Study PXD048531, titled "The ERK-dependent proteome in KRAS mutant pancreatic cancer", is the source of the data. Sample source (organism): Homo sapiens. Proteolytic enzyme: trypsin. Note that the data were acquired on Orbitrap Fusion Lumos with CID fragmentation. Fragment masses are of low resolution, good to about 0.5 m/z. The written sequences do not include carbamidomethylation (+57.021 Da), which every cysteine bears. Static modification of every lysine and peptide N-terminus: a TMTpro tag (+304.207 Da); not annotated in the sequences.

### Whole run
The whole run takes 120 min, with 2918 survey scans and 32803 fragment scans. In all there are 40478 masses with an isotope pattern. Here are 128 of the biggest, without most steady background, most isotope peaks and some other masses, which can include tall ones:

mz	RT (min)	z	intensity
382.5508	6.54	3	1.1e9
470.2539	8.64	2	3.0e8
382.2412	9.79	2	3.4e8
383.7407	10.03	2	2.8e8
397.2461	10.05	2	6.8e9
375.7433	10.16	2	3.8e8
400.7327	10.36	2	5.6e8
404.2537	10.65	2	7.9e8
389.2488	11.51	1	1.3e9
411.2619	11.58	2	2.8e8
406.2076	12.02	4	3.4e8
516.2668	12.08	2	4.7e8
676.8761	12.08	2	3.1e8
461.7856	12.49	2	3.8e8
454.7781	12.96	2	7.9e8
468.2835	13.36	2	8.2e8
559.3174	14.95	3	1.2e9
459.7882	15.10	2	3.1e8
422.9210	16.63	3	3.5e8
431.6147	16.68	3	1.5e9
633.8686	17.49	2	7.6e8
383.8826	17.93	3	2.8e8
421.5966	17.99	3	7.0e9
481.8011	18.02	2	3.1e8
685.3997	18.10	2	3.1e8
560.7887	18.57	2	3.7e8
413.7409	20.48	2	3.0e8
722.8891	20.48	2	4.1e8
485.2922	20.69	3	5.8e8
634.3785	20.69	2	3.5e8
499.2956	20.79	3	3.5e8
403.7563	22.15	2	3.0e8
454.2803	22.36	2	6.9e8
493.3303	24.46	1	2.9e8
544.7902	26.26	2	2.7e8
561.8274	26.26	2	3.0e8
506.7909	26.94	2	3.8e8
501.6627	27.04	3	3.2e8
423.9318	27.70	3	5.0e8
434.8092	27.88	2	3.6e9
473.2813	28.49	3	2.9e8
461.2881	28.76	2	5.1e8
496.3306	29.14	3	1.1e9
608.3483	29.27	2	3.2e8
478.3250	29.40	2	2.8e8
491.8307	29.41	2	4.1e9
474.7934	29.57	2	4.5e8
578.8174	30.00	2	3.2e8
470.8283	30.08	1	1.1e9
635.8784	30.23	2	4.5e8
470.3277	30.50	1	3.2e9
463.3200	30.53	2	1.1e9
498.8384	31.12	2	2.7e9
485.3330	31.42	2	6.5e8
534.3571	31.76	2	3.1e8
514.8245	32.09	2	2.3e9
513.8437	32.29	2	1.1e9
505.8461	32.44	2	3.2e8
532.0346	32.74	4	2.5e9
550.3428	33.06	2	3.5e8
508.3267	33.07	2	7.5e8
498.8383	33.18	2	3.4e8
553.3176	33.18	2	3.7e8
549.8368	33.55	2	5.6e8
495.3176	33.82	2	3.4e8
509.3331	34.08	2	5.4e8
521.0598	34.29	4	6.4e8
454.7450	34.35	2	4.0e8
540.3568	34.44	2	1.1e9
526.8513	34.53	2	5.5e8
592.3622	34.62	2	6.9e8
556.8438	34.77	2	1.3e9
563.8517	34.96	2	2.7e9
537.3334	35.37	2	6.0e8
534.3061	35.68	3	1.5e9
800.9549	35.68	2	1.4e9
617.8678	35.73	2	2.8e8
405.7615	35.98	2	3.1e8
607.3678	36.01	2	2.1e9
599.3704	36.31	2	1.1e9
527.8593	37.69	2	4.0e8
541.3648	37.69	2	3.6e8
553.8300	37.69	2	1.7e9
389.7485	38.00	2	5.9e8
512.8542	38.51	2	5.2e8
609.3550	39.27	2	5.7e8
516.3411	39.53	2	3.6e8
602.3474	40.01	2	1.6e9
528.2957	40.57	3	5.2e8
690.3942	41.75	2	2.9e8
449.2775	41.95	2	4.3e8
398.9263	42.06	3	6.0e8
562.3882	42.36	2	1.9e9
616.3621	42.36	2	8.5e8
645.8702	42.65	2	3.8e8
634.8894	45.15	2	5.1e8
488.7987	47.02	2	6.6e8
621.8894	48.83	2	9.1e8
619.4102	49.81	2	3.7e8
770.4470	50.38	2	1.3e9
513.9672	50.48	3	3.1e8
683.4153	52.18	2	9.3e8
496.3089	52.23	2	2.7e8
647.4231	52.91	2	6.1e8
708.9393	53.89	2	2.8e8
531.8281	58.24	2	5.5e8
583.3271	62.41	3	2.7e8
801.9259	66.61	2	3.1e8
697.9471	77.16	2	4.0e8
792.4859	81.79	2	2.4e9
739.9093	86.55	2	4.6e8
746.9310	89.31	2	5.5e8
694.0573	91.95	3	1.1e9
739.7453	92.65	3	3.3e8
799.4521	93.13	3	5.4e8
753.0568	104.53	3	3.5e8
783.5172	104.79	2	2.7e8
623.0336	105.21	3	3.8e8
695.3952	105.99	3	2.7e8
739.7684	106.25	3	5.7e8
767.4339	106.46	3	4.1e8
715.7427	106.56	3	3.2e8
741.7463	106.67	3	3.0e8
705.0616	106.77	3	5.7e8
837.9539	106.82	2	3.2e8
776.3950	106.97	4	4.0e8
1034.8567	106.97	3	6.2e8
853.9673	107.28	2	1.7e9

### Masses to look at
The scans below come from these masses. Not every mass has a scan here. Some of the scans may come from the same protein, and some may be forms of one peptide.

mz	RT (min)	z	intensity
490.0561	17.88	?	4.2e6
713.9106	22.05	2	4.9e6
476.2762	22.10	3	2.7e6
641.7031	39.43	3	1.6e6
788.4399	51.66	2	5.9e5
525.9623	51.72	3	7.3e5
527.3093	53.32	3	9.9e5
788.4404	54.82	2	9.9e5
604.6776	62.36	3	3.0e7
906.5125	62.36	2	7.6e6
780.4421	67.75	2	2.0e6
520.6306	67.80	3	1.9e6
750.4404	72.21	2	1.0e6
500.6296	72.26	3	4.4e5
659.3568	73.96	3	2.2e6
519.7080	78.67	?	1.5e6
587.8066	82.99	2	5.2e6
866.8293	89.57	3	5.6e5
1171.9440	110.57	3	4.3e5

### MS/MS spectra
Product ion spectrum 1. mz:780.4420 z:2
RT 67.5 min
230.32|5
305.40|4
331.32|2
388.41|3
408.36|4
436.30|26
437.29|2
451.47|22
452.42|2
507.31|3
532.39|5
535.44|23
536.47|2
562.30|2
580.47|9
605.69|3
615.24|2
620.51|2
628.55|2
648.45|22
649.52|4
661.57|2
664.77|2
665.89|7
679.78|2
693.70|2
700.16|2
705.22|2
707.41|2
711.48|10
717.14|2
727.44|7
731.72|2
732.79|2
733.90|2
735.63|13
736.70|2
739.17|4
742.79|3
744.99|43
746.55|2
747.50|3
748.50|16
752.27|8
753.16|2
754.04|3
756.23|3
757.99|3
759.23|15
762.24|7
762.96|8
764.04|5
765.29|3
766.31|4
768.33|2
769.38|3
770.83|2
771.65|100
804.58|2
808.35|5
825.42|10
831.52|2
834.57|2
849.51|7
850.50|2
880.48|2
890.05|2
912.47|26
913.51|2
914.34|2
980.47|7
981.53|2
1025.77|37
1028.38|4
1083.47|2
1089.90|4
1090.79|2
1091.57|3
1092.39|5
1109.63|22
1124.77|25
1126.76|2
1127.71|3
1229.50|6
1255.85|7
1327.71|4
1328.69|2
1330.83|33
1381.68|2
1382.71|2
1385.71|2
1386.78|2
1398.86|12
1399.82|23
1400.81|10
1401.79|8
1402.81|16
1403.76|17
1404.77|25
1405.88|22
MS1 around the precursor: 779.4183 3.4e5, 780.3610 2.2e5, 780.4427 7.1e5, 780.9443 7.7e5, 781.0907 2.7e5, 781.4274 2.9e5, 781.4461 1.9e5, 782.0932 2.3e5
Match: MVLSNMEK
Chance of being right: 99%
Source protein: Inositol monophosphatase 1 (IMPA1, P29218)
Peak annotations:
| m/z | ion |
|---|---|
| 451.47 | y1 |
| 580.47 | y2 |
| 711.48 | y3 |
| 825.42 | y4 |
| 912.47 | y5 |
| 1025.77 | y6 |
| 1124.77 | y7 |
| 436.30 | b1 |
| 535.44 | b2 |
| 648.45 | b3 |
| 735.63 | b4 |
| 849.51 | b5 |
| 980.47 | b6 |
| 1109.63 | b7 |
| 831.52 | b5-18 |
| 1091.57 | b7-18 |
| 408.36 | a1 |
| 620.51 | a3 |
| 771.65 | parent-18^2+ |
| 437.29 | b1 iso1 |
| 452.42 | y1 iso1 |
| 536.47 | b2 iso1 |
| 649.52 | b3 iso1 |
| 736.70 | b4 iso1 |
| 850.50 | b5 iso1 |
| 913.51 | y5 iso1 |
| 981.53 | b6 iso1 |

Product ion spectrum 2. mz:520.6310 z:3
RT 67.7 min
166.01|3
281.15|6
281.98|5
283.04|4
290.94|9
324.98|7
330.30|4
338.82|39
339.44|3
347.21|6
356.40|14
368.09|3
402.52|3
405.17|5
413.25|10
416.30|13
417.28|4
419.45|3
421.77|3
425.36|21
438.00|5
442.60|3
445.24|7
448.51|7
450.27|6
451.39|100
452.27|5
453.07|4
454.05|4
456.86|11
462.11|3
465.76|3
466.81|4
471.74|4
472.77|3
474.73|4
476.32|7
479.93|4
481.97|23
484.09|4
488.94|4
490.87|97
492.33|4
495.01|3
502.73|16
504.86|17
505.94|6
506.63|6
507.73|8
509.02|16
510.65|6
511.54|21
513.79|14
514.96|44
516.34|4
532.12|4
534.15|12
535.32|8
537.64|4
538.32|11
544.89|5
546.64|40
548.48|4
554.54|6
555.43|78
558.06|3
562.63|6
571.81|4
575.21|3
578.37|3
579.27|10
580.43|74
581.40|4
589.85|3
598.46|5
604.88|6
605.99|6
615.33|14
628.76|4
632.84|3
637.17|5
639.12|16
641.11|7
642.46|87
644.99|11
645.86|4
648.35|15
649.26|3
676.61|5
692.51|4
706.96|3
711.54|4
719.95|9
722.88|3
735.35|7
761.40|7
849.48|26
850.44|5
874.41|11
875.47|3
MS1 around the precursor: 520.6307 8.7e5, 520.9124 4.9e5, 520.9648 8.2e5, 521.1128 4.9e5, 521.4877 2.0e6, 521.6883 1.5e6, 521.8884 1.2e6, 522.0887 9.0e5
The same neutral mass as scan 1, at another charge and at about the same time. Recurring here: that scan's b3, b5, y1, y2 and y3.
Match: MVLSNMEK
Chance of being right: 99%
Source protein: Inositol monophosphatase 1 (IMPA1, P29218)
Peak annotations:
| m/z | ion |
|---|---|
| 451.39 | y1 |
| 580.43 | y2 |
| 290.94 | y2^2+ |
| 711.54 | y3 |
| 356.40 | y3^2+ |
| 413.25 | y4^2+ |
| 456.86 | y5^2+ |
| 648.35 | b3 |
| 849.48 | b5 |
| 425.36 | b5^2+ |
| 490.87 | b6^2+ |
| 555.43 | b7^2+ |
| 416.30 | b5-18^2+ |
| 481.97 | b6-18^2+ |
| 546.64 | b7-18^2+ |
| 514.96 | parent-18^3+ |
| 452.27 | y1 iso1 |
| 581.40 | y2 iso1 |
| 649.26 | b3 iso1 |
| 850.44 | b5 iso1 |

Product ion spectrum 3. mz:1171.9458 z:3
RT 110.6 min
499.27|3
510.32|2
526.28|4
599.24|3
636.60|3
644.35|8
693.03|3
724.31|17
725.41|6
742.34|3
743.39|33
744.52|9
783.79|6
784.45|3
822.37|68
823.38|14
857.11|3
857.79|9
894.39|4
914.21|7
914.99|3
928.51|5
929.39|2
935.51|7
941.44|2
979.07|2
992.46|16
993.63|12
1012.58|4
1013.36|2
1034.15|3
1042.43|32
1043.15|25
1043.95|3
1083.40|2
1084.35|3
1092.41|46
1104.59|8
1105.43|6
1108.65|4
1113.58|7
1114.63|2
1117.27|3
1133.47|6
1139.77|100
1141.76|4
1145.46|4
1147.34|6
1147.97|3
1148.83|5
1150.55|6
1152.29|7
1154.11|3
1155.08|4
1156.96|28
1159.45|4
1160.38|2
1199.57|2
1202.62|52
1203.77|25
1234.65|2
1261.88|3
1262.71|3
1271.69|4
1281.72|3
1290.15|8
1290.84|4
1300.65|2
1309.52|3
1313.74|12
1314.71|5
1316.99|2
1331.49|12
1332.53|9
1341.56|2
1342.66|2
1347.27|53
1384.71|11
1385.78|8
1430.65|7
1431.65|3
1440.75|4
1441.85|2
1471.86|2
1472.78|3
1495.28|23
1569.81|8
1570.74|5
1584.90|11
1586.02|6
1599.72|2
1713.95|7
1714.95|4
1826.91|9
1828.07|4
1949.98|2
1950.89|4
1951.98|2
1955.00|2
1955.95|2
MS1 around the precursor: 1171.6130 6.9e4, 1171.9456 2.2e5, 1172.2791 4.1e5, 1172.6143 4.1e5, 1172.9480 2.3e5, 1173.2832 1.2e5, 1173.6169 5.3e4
Match: GPGQVPTATSALSLELQEVEPLGLPQAS[Phospho]PSR
Chance of being right: 75%
Also possible: GPGQVPTATSALSLELQEVEPLGLPQASPS[Phospho]R [20%]
The doubt is over which residue is modified.
Source protein: Enhancer of mRNA-decapping protein 4 (EDC4, Q6P2E9)
Peak annotations for the leading candidate:
| m/z | ion |
|---|---|
| 526.28 | y4 |
| 822.37 | y7 |
| 935.51 | y8 |
| 992.46 | y9 |
| 1202.62 | y11 |
| 1331.49 | y12 |
| 1430.65 | y13 |
| 644.35 | b4 |
| 743.39 | b5 |
| 941.44 | b7 |
| 1012.58 | b8 |
| 1113.58 | b9 |
| 1271.69 | b11 |
| 1384.71 | b12 |
| 1471.86 | b13 |
| 1584.90 | b14 |
| 1713.95 | b15 |
| 857.79 | b15^2+ |
| 1826.91 | b16 |
| 1955.00 | b17 |
| 1042.43 | b18^2+ |
| 1092.41 | b19^2+ |
| 1156.96 | b20^2+ |
| 1290.15 | b23^2+ |
| 1495.28 | b27^2+ |
| 499.27 | y5-98 |
| 724.31 | y7-98 |
| 894.39 | y9-98 |
| 1104.59 | y11-98 |
| 1108.65 | y21-98^2+ |
| 1152.29 | y22-98^2+ |
| 1139.77 | parent-98^3+ |
| 744.52 | b5 iso1 |
| 823.38 | y7 iso1 |
| 993.63 | y9 iso1 |
| 1114.63 | b9 iso1 |
| 1203.77 | y11 iso1 |
| 1332.53 | y12 iso1 |
| 1385.78 | b12 iso1 |
| 1431.65 | y13 iso1 |
| 1586.02 | b14 iso1 |
| 1714.95 | b15 iso1 |
| 1828.07 | b16 iso1 |
| 1955.95 | b17 iso1 |

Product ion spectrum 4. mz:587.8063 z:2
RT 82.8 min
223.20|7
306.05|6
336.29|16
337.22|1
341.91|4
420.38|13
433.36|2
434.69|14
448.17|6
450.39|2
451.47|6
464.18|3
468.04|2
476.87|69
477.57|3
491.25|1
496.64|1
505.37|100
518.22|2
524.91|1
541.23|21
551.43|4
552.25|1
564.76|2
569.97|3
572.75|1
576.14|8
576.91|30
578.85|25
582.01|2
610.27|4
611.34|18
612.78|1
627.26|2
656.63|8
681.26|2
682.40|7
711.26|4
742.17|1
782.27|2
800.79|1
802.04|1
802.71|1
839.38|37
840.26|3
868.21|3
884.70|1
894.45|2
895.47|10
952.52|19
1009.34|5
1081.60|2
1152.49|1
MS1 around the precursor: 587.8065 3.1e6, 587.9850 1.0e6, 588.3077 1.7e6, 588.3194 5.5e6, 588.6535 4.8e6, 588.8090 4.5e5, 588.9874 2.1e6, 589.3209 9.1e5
Match: QDYQLGF
Chance of being right: 99%
Source protein: Aminoacyl tRNA synthase complex-interacting multifunctional protein 2 (AIMP2, Q13155)
Peak annotations:
| m/z | ion |
|---|---|
| 223.20 | y2 |
| 336.29 | y3 |
| 464.18 | y4 |
| 711.26 | b3 |
| 839.38 | b4 |
| 952.52 | b5 |
| 1009.34 | b6 |
| 610.27 | y5-17 |
| 578.85 | parent-18^2+ |
| 840.26 | b4 iso1 |

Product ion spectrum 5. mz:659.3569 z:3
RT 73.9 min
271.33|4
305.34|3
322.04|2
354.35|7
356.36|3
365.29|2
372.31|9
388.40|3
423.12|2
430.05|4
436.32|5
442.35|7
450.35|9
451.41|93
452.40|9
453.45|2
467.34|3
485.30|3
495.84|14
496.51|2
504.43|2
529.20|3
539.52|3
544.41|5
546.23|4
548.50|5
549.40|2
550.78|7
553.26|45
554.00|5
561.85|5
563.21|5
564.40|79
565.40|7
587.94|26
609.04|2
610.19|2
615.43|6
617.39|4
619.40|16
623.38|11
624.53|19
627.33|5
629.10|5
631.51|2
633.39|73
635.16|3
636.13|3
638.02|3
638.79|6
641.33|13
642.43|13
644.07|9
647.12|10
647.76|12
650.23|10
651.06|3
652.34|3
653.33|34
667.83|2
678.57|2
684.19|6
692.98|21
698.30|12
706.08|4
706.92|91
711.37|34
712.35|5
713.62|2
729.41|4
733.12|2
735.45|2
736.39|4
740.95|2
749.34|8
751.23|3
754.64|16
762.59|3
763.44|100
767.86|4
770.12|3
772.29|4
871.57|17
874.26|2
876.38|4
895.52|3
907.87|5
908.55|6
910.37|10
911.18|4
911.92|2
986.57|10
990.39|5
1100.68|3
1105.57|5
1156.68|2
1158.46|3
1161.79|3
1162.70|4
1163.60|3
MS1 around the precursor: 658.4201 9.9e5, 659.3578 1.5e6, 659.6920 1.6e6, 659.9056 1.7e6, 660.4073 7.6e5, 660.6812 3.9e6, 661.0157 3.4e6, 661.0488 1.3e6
Match: HSLSFNDCFLK
Chance of being right: 99%
Source protein: Hepatocyte nuclear factor 3-beta (FOXA2, Q9Y261)
Peak annotations:
| m/z | ion |
|---|---|
| 451.41 | y1 |
| 564.40 | y2 |
| 711.37 | y3 |
| 871.57 | y4 |
| 986.57 | y5 |
| 1100.68 | y6 |
| 550.78 | y6^2+ |
| 667.83 | y8^2+ |
| 442.35 | b1 |
| 642.43 | b3 |
| 729.41 | b4 |
| 495.84 | b6^2+ |
| 1105.57 | b7 |
| 553.26 | b7^2+ |
| 633.39 | b8^2+ |
| 706.92 | b9^2+ |
| 763.44 | b10^2+ |
| 754.64 | b10-18^2+ |
| 624.53 | y7^2+ or b8-18^2+ |
| 653.33 | parent-18^3+ |
| 452.40 | y1 iso1 |
| 565.40 | y2 iso1 |
| 712.35 | y3 iso1 |

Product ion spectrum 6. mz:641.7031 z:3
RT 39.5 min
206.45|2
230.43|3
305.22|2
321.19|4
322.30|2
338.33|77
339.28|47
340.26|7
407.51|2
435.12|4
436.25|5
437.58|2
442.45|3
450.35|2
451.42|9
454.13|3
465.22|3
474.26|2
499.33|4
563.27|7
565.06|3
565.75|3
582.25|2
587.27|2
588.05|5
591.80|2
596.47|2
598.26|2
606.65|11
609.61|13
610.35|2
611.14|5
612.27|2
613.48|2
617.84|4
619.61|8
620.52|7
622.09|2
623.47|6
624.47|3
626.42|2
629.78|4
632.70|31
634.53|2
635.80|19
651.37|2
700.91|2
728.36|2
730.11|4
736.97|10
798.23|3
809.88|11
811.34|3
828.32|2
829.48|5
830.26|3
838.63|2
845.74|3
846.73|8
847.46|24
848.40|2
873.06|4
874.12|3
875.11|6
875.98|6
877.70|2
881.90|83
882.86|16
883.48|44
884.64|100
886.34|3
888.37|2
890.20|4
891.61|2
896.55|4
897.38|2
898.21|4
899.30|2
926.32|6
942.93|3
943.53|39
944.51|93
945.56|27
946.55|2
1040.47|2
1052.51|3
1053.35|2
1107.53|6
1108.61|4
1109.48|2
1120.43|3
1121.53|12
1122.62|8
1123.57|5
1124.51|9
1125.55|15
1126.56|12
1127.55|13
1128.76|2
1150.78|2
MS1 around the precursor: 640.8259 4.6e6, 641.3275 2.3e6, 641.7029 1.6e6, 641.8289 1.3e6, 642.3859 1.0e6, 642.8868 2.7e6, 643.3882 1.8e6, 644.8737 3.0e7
Match: CFGEQNKK
Chance of being right: 90%
Source protein: Aminoacyl tRNA synthase complex-interacting multifunctional protein 2 (AIMP2, Q13155)
Peak annotations:
| m/z | ion |
|---|---|
| 451.42 | y1 |
| 883.48 | y2 |
| 1125.55 | y4 |
| 563.27 | y4^2+ |
| 465.22 | b1 |
| 798.23 | b4 |
| 926.32 | b5 |
| 1040.47 | b6 |
| 736.97 | b7^2+ |
| 635.80 | parent-18^3+ |
| 1126.56 | y4 iso1 |

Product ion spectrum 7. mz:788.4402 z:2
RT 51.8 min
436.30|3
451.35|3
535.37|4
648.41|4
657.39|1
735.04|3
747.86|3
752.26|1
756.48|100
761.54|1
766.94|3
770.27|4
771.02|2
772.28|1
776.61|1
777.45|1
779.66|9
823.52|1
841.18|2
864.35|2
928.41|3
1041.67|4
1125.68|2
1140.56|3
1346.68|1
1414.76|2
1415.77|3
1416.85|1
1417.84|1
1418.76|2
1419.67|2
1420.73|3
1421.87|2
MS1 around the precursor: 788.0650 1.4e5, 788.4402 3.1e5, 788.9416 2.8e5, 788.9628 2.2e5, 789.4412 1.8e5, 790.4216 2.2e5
Compared with scan 1, this peptide measures about 16.00 Da heavier. Recurring here: that scan's b1, b2, b3 and y1. Moved by the same mass: scan 1's b7 to 1125.68, y5 to 928.41, y6 to 1041.67, y7 to 1140.56.
Match: MVLSNM[Oxidation]EK
Chance of being right: 99%
Source protein: Inositol monophosphatase 1 (IMPA1, P29218)
Peak annotations:
| m/z | ion |
|---|---|
| 451.35 | y1 |
| 928.41 | y5 |
| 1041.67 | y6 |
| 1140.56 | y7 |
| 436.30 | b1 |
| 535.37 | b2 |
| 648.41 | b3 |
| 1125.68 | b7 |
| 779.66 | parent-18^2+ |

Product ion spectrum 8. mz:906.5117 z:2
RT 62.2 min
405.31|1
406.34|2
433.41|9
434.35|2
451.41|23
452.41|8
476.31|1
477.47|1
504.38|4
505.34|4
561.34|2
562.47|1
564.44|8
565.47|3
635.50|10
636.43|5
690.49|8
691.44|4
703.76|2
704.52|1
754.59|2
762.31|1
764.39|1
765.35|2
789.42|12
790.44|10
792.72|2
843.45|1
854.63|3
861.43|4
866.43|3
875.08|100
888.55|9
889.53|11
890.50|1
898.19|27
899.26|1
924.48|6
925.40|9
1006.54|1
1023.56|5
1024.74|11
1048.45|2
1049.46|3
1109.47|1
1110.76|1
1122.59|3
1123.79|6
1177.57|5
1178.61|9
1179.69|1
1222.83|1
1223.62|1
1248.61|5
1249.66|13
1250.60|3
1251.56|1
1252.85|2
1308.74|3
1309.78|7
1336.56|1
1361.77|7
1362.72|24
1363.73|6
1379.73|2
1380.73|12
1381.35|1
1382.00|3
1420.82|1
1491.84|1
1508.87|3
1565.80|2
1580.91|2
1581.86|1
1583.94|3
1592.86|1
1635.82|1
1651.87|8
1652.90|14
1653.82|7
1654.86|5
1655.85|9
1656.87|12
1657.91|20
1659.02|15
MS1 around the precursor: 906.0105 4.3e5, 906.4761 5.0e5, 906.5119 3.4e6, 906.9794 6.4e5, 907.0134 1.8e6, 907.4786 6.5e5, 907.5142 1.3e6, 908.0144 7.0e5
Match: QAGEVVCEAIK
Chance of being right: 99%
Source protein: Inositol monophosphatase 1 (IMPA1, P29218)
Peak annotations:
| m/z | ion |
|---|---|
| 451.41 | y1 |
| 564.44 | y2 |
| 635.50 | y3 |
| 924.48 | y5 |
| 1023.56 | y6 |
| 1122.59 | y7 |
| 1308.74 | y9 |
| 1379.73 | y10 |
| 433.41 | b1 |
| 504.38 | b2 |
| 789.42 | b5 |
| 888.55 | b6 |
| 1177.57 | b8 |
| 1248.61 | b9 |
| 1362.72 | y10-17 |
| 452.41 | y1 iso1 |
| 565.47 | y2 iso1 |
| 636.43 | y3 iso1 |
| 1363.73 | y10-17 iso1 |

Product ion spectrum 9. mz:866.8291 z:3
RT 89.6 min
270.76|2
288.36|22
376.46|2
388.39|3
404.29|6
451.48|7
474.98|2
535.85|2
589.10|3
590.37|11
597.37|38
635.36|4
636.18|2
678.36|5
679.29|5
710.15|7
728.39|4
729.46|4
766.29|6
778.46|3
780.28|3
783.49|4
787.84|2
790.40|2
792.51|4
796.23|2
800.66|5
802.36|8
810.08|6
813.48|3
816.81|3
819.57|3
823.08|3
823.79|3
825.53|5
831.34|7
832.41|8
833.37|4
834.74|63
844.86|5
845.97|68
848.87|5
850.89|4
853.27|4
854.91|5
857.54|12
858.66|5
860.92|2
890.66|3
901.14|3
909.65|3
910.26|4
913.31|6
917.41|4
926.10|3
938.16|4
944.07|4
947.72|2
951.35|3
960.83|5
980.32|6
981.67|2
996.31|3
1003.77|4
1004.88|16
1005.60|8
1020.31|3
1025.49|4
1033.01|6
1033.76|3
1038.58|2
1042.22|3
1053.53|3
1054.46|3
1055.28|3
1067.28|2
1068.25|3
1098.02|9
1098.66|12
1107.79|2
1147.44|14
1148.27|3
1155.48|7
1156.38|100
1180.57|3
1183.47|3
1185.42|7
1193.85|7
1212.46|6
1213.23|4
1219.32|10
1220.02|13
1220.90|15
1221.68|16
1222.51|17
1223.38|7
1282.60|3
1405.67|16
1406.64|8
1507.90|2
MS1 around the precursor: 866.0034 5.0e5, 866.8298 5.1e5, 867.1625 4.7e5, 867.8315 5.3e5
Match: VADNGKPQLSSLTYIDIR
Chance of being right: 99%
Source protein: Protocadherin Fat 1 (FAT1, Q14517)
Peak annotations:
| m/z | ion |
|---|---|
| 288.36 | y2 |
| 1180.57 | y10 |
| 1405.67 | y12 |
| 1004.88 | y15^2+ |
| 1098.02 | y17^2+ |
| 404.29 | b1 |
| 590.37 | b3 |
| 1193.85 | b6 |
| 597.37 | b6^2+ |
| 810.08 | b10^2+ |
| 1042.22 | b14^2+ |
| 1156.38 | b16^2+ |
| 1147.44 | b16-18^2+ |
| 1406.64 | y12 iso1 |

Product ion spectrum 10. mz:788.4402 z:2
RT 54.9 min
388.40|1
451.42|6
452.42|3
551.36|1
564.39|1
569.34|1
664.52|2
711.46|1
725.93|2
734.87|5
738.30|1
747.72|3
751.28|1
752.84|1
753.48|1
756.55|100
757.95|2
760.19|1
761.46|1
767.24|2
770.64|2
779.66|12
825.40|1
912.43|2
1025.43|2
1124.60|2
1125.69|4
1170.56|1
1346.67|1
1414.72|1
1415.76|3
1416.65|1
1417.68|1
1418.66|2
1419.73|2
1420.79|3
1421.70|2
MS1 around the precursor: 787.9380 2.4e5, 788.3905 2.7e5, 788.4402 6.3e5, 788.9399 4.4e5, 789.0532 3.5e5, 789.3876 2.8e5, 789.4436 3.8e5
Relative to scan 1, the neutral mass is about 16.00 Da heavier. Shared peaks include scan 1's y1, y5 and y6. Moved by the same mass: that scan's b7 to 1125.69.
Match: M[Oxidation]VLSNMEK
Chance of being right: 99%
Source protein: Inositol monophosphatase 1 (IMPA1, P29218)
Peak annotations:
| m/z | ion |
|---|---|
| 451.42 | y1 |
| 912.43 | y5 |
| 1025.43 | y6 |
| 1125.69 | b7 |
| 779.66 | parent-18^2+ |

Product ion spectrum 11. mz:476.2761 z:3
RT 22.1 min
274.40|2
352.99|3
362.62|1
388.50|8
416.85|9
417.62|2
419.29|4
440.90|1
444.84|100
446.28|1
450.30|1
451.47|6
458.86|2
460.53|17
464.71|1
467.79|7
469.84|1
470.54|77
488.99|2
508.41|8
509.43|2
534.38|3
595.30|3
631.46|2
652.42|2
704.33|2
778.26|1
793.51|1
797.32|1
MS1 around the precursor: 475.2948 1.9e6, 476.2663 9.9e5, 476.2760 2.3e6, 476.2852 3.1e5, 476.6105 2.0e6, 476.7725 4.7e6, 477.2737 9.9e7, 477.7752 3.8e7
Match: EAAGAAGSGK
Chance of being right: 99%
Source protein: Hepatocyte nuclear factor 3-beta (FOXA2, Q9Y261)
Peak annotations:
| m/z | ion |
|---|---|
| 508.41 | y2 |
| 595.30 | y3 |
| 652.42 | y4 |
| 388.50 | b6^2+ |
| 416.85 | b7^2+ |
| 460.53 | b8^2+ |
| 470.54 | parent-18^3+ |
| 509.43 | y2 iso1 |

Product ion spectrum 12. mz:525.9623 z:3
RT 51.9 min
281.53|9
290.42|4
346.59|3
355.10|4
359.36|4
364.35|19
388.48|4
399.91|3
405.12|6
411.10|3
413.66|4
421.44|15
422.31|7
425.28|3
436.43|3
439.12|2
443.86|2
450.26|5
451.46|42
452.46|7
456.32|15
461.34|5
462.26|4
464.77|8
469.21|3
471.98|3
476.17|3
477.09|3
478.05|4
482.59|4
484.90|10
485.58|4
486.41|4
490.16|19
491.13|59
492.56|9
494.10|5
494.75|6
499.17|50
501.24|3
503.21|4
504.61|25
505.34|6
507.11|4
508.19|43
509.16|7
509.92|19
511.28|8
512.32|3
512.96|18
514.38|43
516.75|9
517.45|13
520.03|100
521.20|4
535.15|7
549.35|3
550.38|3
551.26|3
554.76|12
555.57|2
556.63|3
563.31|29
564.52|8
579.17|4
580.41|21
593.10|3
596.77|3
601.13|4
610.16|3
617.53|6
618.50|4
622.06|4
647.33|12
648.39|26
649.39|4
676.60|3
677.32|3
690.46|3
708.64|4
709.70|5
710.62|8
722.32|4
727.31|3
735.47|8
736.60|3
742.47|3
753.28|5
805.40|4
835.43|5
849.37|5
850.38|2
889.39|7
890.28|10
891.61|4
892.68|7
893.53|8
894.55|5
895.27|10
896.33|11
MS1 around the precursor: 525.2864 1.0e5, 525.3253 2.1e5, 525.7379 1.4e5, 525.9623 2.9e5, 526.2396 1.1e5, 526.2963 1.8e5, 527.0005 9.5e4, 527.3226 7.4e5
Compared with scan 2, this peptide measures about 15.99 Da heavier. Recurring here: scan 2's b3, y1 and y2. Shifted by that mass, divided by the ion's charge: scan 2's b6^2+ to 499.17, y3^2+ to 364.35, y4^2+ to 421.44.
Match: MVLSNM[Oxidation]EK
Chance of being right: 98%
Source protein: Inositol monophosphatase 1 (IMPA1, P29218)
Peak annotations:
| m/z | ion |
|---|---|
| 451.46 | y1 |
| 580.41 | y2 |
| 364.35 | y3^2+ |
| 421.44 | y4^2+ |
| 648.39 | b3 |
| 735.47 | b4 |
| 499.17 | b6^2+ |
| 517.45 | b2-18 |
| 563.31 | b7^2+ or y2-17 |
| 520.03 | parent-18^3+ |
| 452.46 | y1 iso1 |
| 649.39 | b3 iso1 |
| 736.60 | b4 iso1 |

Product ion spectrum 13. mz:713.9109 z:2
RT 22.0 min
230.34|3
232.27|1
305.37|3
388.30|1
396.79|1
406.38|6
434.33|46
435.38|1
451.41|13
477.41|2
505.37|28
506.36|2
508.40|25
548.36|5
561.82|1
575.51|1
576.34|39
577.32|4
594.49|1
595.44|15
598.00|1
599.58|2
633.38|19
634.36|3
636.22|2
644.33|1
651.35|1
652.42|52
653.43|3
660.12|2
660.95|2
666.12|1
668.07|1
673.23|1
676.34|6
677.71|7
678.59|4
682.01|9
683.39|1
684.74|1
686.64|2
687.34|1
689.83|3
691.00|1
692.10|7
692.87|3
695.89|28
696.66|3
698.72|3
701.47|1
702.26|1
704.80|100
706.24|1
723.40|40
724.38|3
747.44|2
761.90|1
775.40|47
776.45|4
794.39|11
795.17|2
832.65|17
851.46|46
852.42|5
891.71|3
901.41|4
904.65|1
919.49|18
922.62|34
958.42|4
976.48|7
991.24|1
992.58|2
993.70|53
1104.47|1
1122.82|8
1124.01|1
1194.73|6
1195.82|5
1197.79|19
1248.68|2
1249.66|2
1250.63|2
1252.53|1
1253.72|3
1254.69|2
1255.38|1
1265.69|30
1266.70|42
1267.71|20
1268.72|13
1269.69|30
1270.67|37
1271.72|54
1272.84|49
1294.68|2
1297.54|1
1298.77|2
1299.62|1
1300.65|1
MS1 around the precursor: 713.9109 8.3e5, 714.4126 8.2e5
Same neutral mass as scan 11, in a different charge state and at about the same time. The peaks in common include scan 11's y2, y3 and y4.
Match: EAAGAAGSGK
Chance of being right: 99%
Source protein: Hepatocyte nuclear factor 3-beta (FOXA2, Q9Y261)
Peak annotations:
| m/z | ion |
|---|---|
| 451.41 | y1 |
| 508.40 | y2 |
| 595.44 | y3 |
| 652.42 | y4 |
| 723.40 | y5 |
| 794.39 | y6 |
| 851.46 | y7 |
| 922.62 | y8 |
| 993.70 | y9 |
| 434.33 | b1 |
| 505.37 | b2 |
| 576.34 | b3 |
| 633.38 | b4 |
| 775.40 | b6 |
| 832.65 | b7 |
| 919.49 | b8 |
| 976.48 | b9 |
| 406.38 | a1 |
| 548.36 | a3 |
| 704.80 | parent-18^2+ |
| 435.38 | b1 iso1 |
| 506.36 | b2 iso1 |
| 653.43 | y4 iso1 |
| 724.38 | y5 iso1 |
| 852.42 | y7 iso1 |

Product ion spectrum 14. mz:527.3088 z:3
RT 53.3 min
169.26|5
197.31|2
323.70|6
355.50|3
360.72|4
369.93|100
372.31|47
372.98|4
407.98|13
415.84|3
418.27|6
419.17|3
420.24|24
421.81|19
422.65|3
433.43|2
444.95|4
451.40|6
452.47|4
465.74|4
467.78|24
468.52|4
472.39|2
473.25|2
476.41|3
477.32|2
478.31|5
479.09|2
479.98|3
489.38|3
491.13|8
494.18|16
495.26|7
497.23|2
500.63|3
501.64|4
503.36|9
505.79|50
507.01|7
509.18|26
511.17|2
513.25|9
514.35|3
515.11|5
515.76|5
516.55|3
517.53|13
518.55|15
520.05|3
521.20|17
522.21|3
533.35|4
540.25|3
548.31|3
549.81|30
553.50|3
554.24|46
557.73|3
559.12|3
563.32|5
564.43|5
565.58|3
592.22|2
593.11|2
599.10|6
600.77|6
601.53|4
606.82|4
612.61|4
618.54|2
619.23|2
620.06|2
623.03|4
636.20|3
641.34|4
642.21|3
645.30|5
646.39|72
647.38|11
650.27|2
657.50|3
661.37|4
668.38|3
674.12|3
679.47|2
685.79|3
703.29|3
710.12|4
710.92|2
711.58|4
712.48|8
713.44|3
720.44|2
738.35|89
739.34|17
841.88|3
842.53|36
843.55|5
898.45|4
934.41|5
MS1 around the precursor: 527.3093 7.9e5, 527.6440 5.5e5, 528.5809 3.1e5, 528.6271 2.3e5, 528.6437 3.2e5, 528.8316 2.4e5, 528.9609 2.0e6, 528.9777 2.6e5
Match: LVEPVPDTHLR
Chance of being right: 99%
Source protein: Probable E3 ubiquitin-protein ligase MID2 (MID2, Q9UJV3)
Peak annotations:
| m/z | ion |
|---|---|
| 641.34 | y5 |
| 738.35 | y6 |
| 369.93 | y6^2+ |
| 934.41 | y8 |
| 467.78 | y8^2+ |
| 418.27 | b1 |
| 517.53 | b2 |
| 646.39 | b3 |
| 372.31 | b4^2+ |
| 842.53 | b5 |
| 421.81 | b5^2+ |
| 509.18 | y4-17 |
| 521.20 | parent-18^3+ |
| 647.38 | b3 iso1 |
| 739.34 | y6 iso1 |
| 843.55 | b5 iso1 |

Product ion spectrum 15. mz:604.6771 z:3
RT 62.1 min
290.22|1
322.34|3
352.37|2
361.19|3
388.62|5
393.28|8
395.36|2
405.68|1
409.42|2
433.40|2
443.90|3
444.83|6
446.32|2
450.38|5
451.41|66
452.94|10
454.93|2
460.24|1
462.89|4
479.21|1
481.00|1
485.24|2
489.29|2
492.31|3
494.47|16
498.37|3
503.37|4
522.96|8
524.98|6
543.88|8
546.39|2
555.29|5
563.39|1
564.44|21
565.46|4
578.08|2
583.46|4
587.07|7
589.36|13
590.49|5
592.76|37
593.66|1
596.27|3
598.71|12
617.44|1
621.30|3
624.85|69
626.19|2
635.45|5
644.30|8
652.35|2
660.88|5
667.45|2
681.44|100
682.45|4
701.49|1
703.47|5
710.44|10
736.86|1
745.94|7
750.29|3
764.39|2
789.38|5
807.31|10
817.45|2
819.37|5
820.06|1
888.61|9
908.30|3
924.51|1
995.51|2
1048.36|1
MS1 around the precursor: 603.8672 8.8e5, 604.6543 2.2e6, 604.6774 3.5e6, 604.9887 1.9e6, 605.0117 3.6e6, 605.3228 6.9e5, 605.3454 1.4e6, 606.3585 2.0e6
Same neutral mass as scan 8, in a different charge state and at about the same time. The peaks in common include that scan's b5, b6, y1, y2 and y3.
Match: QAGEVVCEAIK
Chance of being right: 99%
Source protein: Inositol monophosphatase 1 (IMPA1, P29218)
Peak annotations:
| m/z | ion |
|---|---|
| 451.41 | y1 |
| 564.44 | y2 |
| 635.45 | y3 |
| 462.89 | y5^2+ |
| 789.38 | b5 |
| 888.61 | b6 |
| 444.83 | b6^2+ |
| 524.98 | b7^2+ |
| 589.36 | b8^2+ |
| 624.85 | b9^2+ |
| 681.44 | b10^2+ |
| 546.39 | y2-18 |
| 598.71 | parent-18^3+ |
| 565.46 | y2 iso1 |

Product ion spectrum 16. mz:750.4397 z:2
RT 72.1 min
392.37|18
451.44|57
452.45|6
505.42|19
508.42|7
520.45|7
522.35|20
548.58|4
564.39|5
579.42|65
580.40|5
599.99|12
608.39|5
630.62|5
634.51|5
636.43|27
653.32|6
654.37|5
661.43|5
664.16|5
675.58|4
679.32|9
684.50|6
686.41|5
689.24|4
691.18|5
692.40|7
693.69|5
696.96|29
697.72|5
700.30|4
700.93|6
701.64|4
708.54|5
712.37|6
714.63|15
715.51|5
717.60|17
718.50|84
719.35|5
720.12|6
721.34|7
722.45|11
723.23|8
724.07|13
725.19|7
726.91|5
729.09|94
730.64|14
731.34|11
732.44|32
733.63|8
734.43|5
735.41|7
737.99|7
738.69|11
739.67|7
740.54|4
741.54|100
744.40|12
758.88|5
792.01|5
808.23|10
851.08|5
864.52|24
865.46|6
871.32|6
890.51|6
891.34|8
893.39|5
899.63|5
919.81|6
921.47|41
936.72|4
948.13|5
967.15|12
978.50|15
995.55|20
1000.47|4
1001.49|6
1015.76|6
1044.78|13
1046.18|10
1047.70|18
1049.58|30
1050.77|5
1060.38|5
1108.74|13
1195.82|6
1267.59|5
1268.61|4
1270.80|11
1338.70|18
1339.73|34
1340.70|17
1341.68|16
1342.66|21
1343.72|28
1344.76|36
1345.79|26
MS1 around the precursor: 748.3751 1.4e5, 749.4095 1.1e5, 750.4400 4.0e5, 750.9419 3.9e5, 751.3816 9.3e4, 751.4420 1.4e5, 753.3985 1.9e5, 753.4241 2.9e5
Match: SLMDGLGAK
Chance of being right: 99%
Source protein: Protocadherin Fat 1 (FAT1, Q14517)
Peak annotations:
| m/z | ion |
|---|---|
| 451.44 | y1 |
| 522.35 | y2 |
| 579.42 | y3 |
| 692.40 | y4 |
| 864.52 | y6 |
| 995.55 | y7 |
| 1108.74 | y8 |
| 392.37 | b1 |
| 505.42 | b2 |
| 636.43 | b3 |
| 921.47 | b6 |
| 978.50 | b7 |
| 1049.58 | b8 |
| 608.39 | a3 |
| 741.54 | parent-18^2+ |
| 452.45 | y1 iso1 |
| 580.40 | y3 iso1 |
| 865.46 | y6 iso1 |
| 1050.77 | b8 iso1 |

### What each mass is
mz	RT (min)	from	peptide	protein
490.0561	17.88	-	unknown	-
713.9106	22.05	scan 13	EAAGAAGSGK	FOXA2
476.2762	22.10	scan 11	EAAGAAGSGK	FOXA2
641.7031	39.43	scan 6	CFGEQNKK	AIMP2
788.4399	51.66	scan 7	MVLSNM[Oxidation]EK	IMPA1
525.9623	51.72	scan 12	MVLSNM[Oxidation]EK	IMPA1
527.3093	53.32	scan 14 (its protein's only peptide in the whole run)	LVEPVPDTHLR	MID2 (rests on one peptide)
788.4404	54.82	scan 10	M[Oxidation]VLSNMEK	IMPA1
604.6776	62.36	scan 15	QAGEVVCEAIK	IMPA1
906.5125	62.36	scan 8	QAGEVVCEAIK	IMPA1
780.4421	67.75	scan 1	MVLSNMEK	IMPA1
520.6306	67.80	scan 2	MVLSNMEK	IMPA1
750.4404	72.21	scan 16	SLMDGLGAK	FAT1
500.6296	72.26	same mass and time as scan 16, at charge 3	SLMDGLGAK	FAT1
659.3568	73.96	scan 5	HSLSFNDCFLK	FOXA2
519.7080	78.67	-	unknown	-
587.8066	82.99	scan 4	QDYQLGF	AIMP2
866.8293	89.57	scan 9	VADNGKPQLSSLTYIDIR	FAT1
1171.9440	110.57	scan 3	GPGQVPTATSALSLELQEVEPLGLPQAS[Phospho]PSR (site uncertain)	EDC4

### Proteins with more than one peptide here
- Scans 1, 2, 7, 8, 10, 12 and 15: 2 peptides of Inositol monophosphatase 1 (IMPA1, P29218). These scans cover residues 18-28 and 174-181 of its 277 residues.
- Scans 4 and 6: 2 peptides of Aminoacyl tRNA synthase complex-interacting multifunctional protein 2 (AIMP2, Q13155). These scans cover residues 168-175 and 179-185 of its 320 residues.
- Scans 5, 11 and 13: 2 peptides of Hepatocyte nuclear factor 3-beta (FOXA2, Q9Y261). These scans cover residues 209-219 and 265-274 of its 457 residues.
- Scans 9 and 16: 2 peptides of Protocadherin Fat 1 (FAT1, Q14517). These scans cover residues 629-637 and 3517-3534 of its 4588 residues.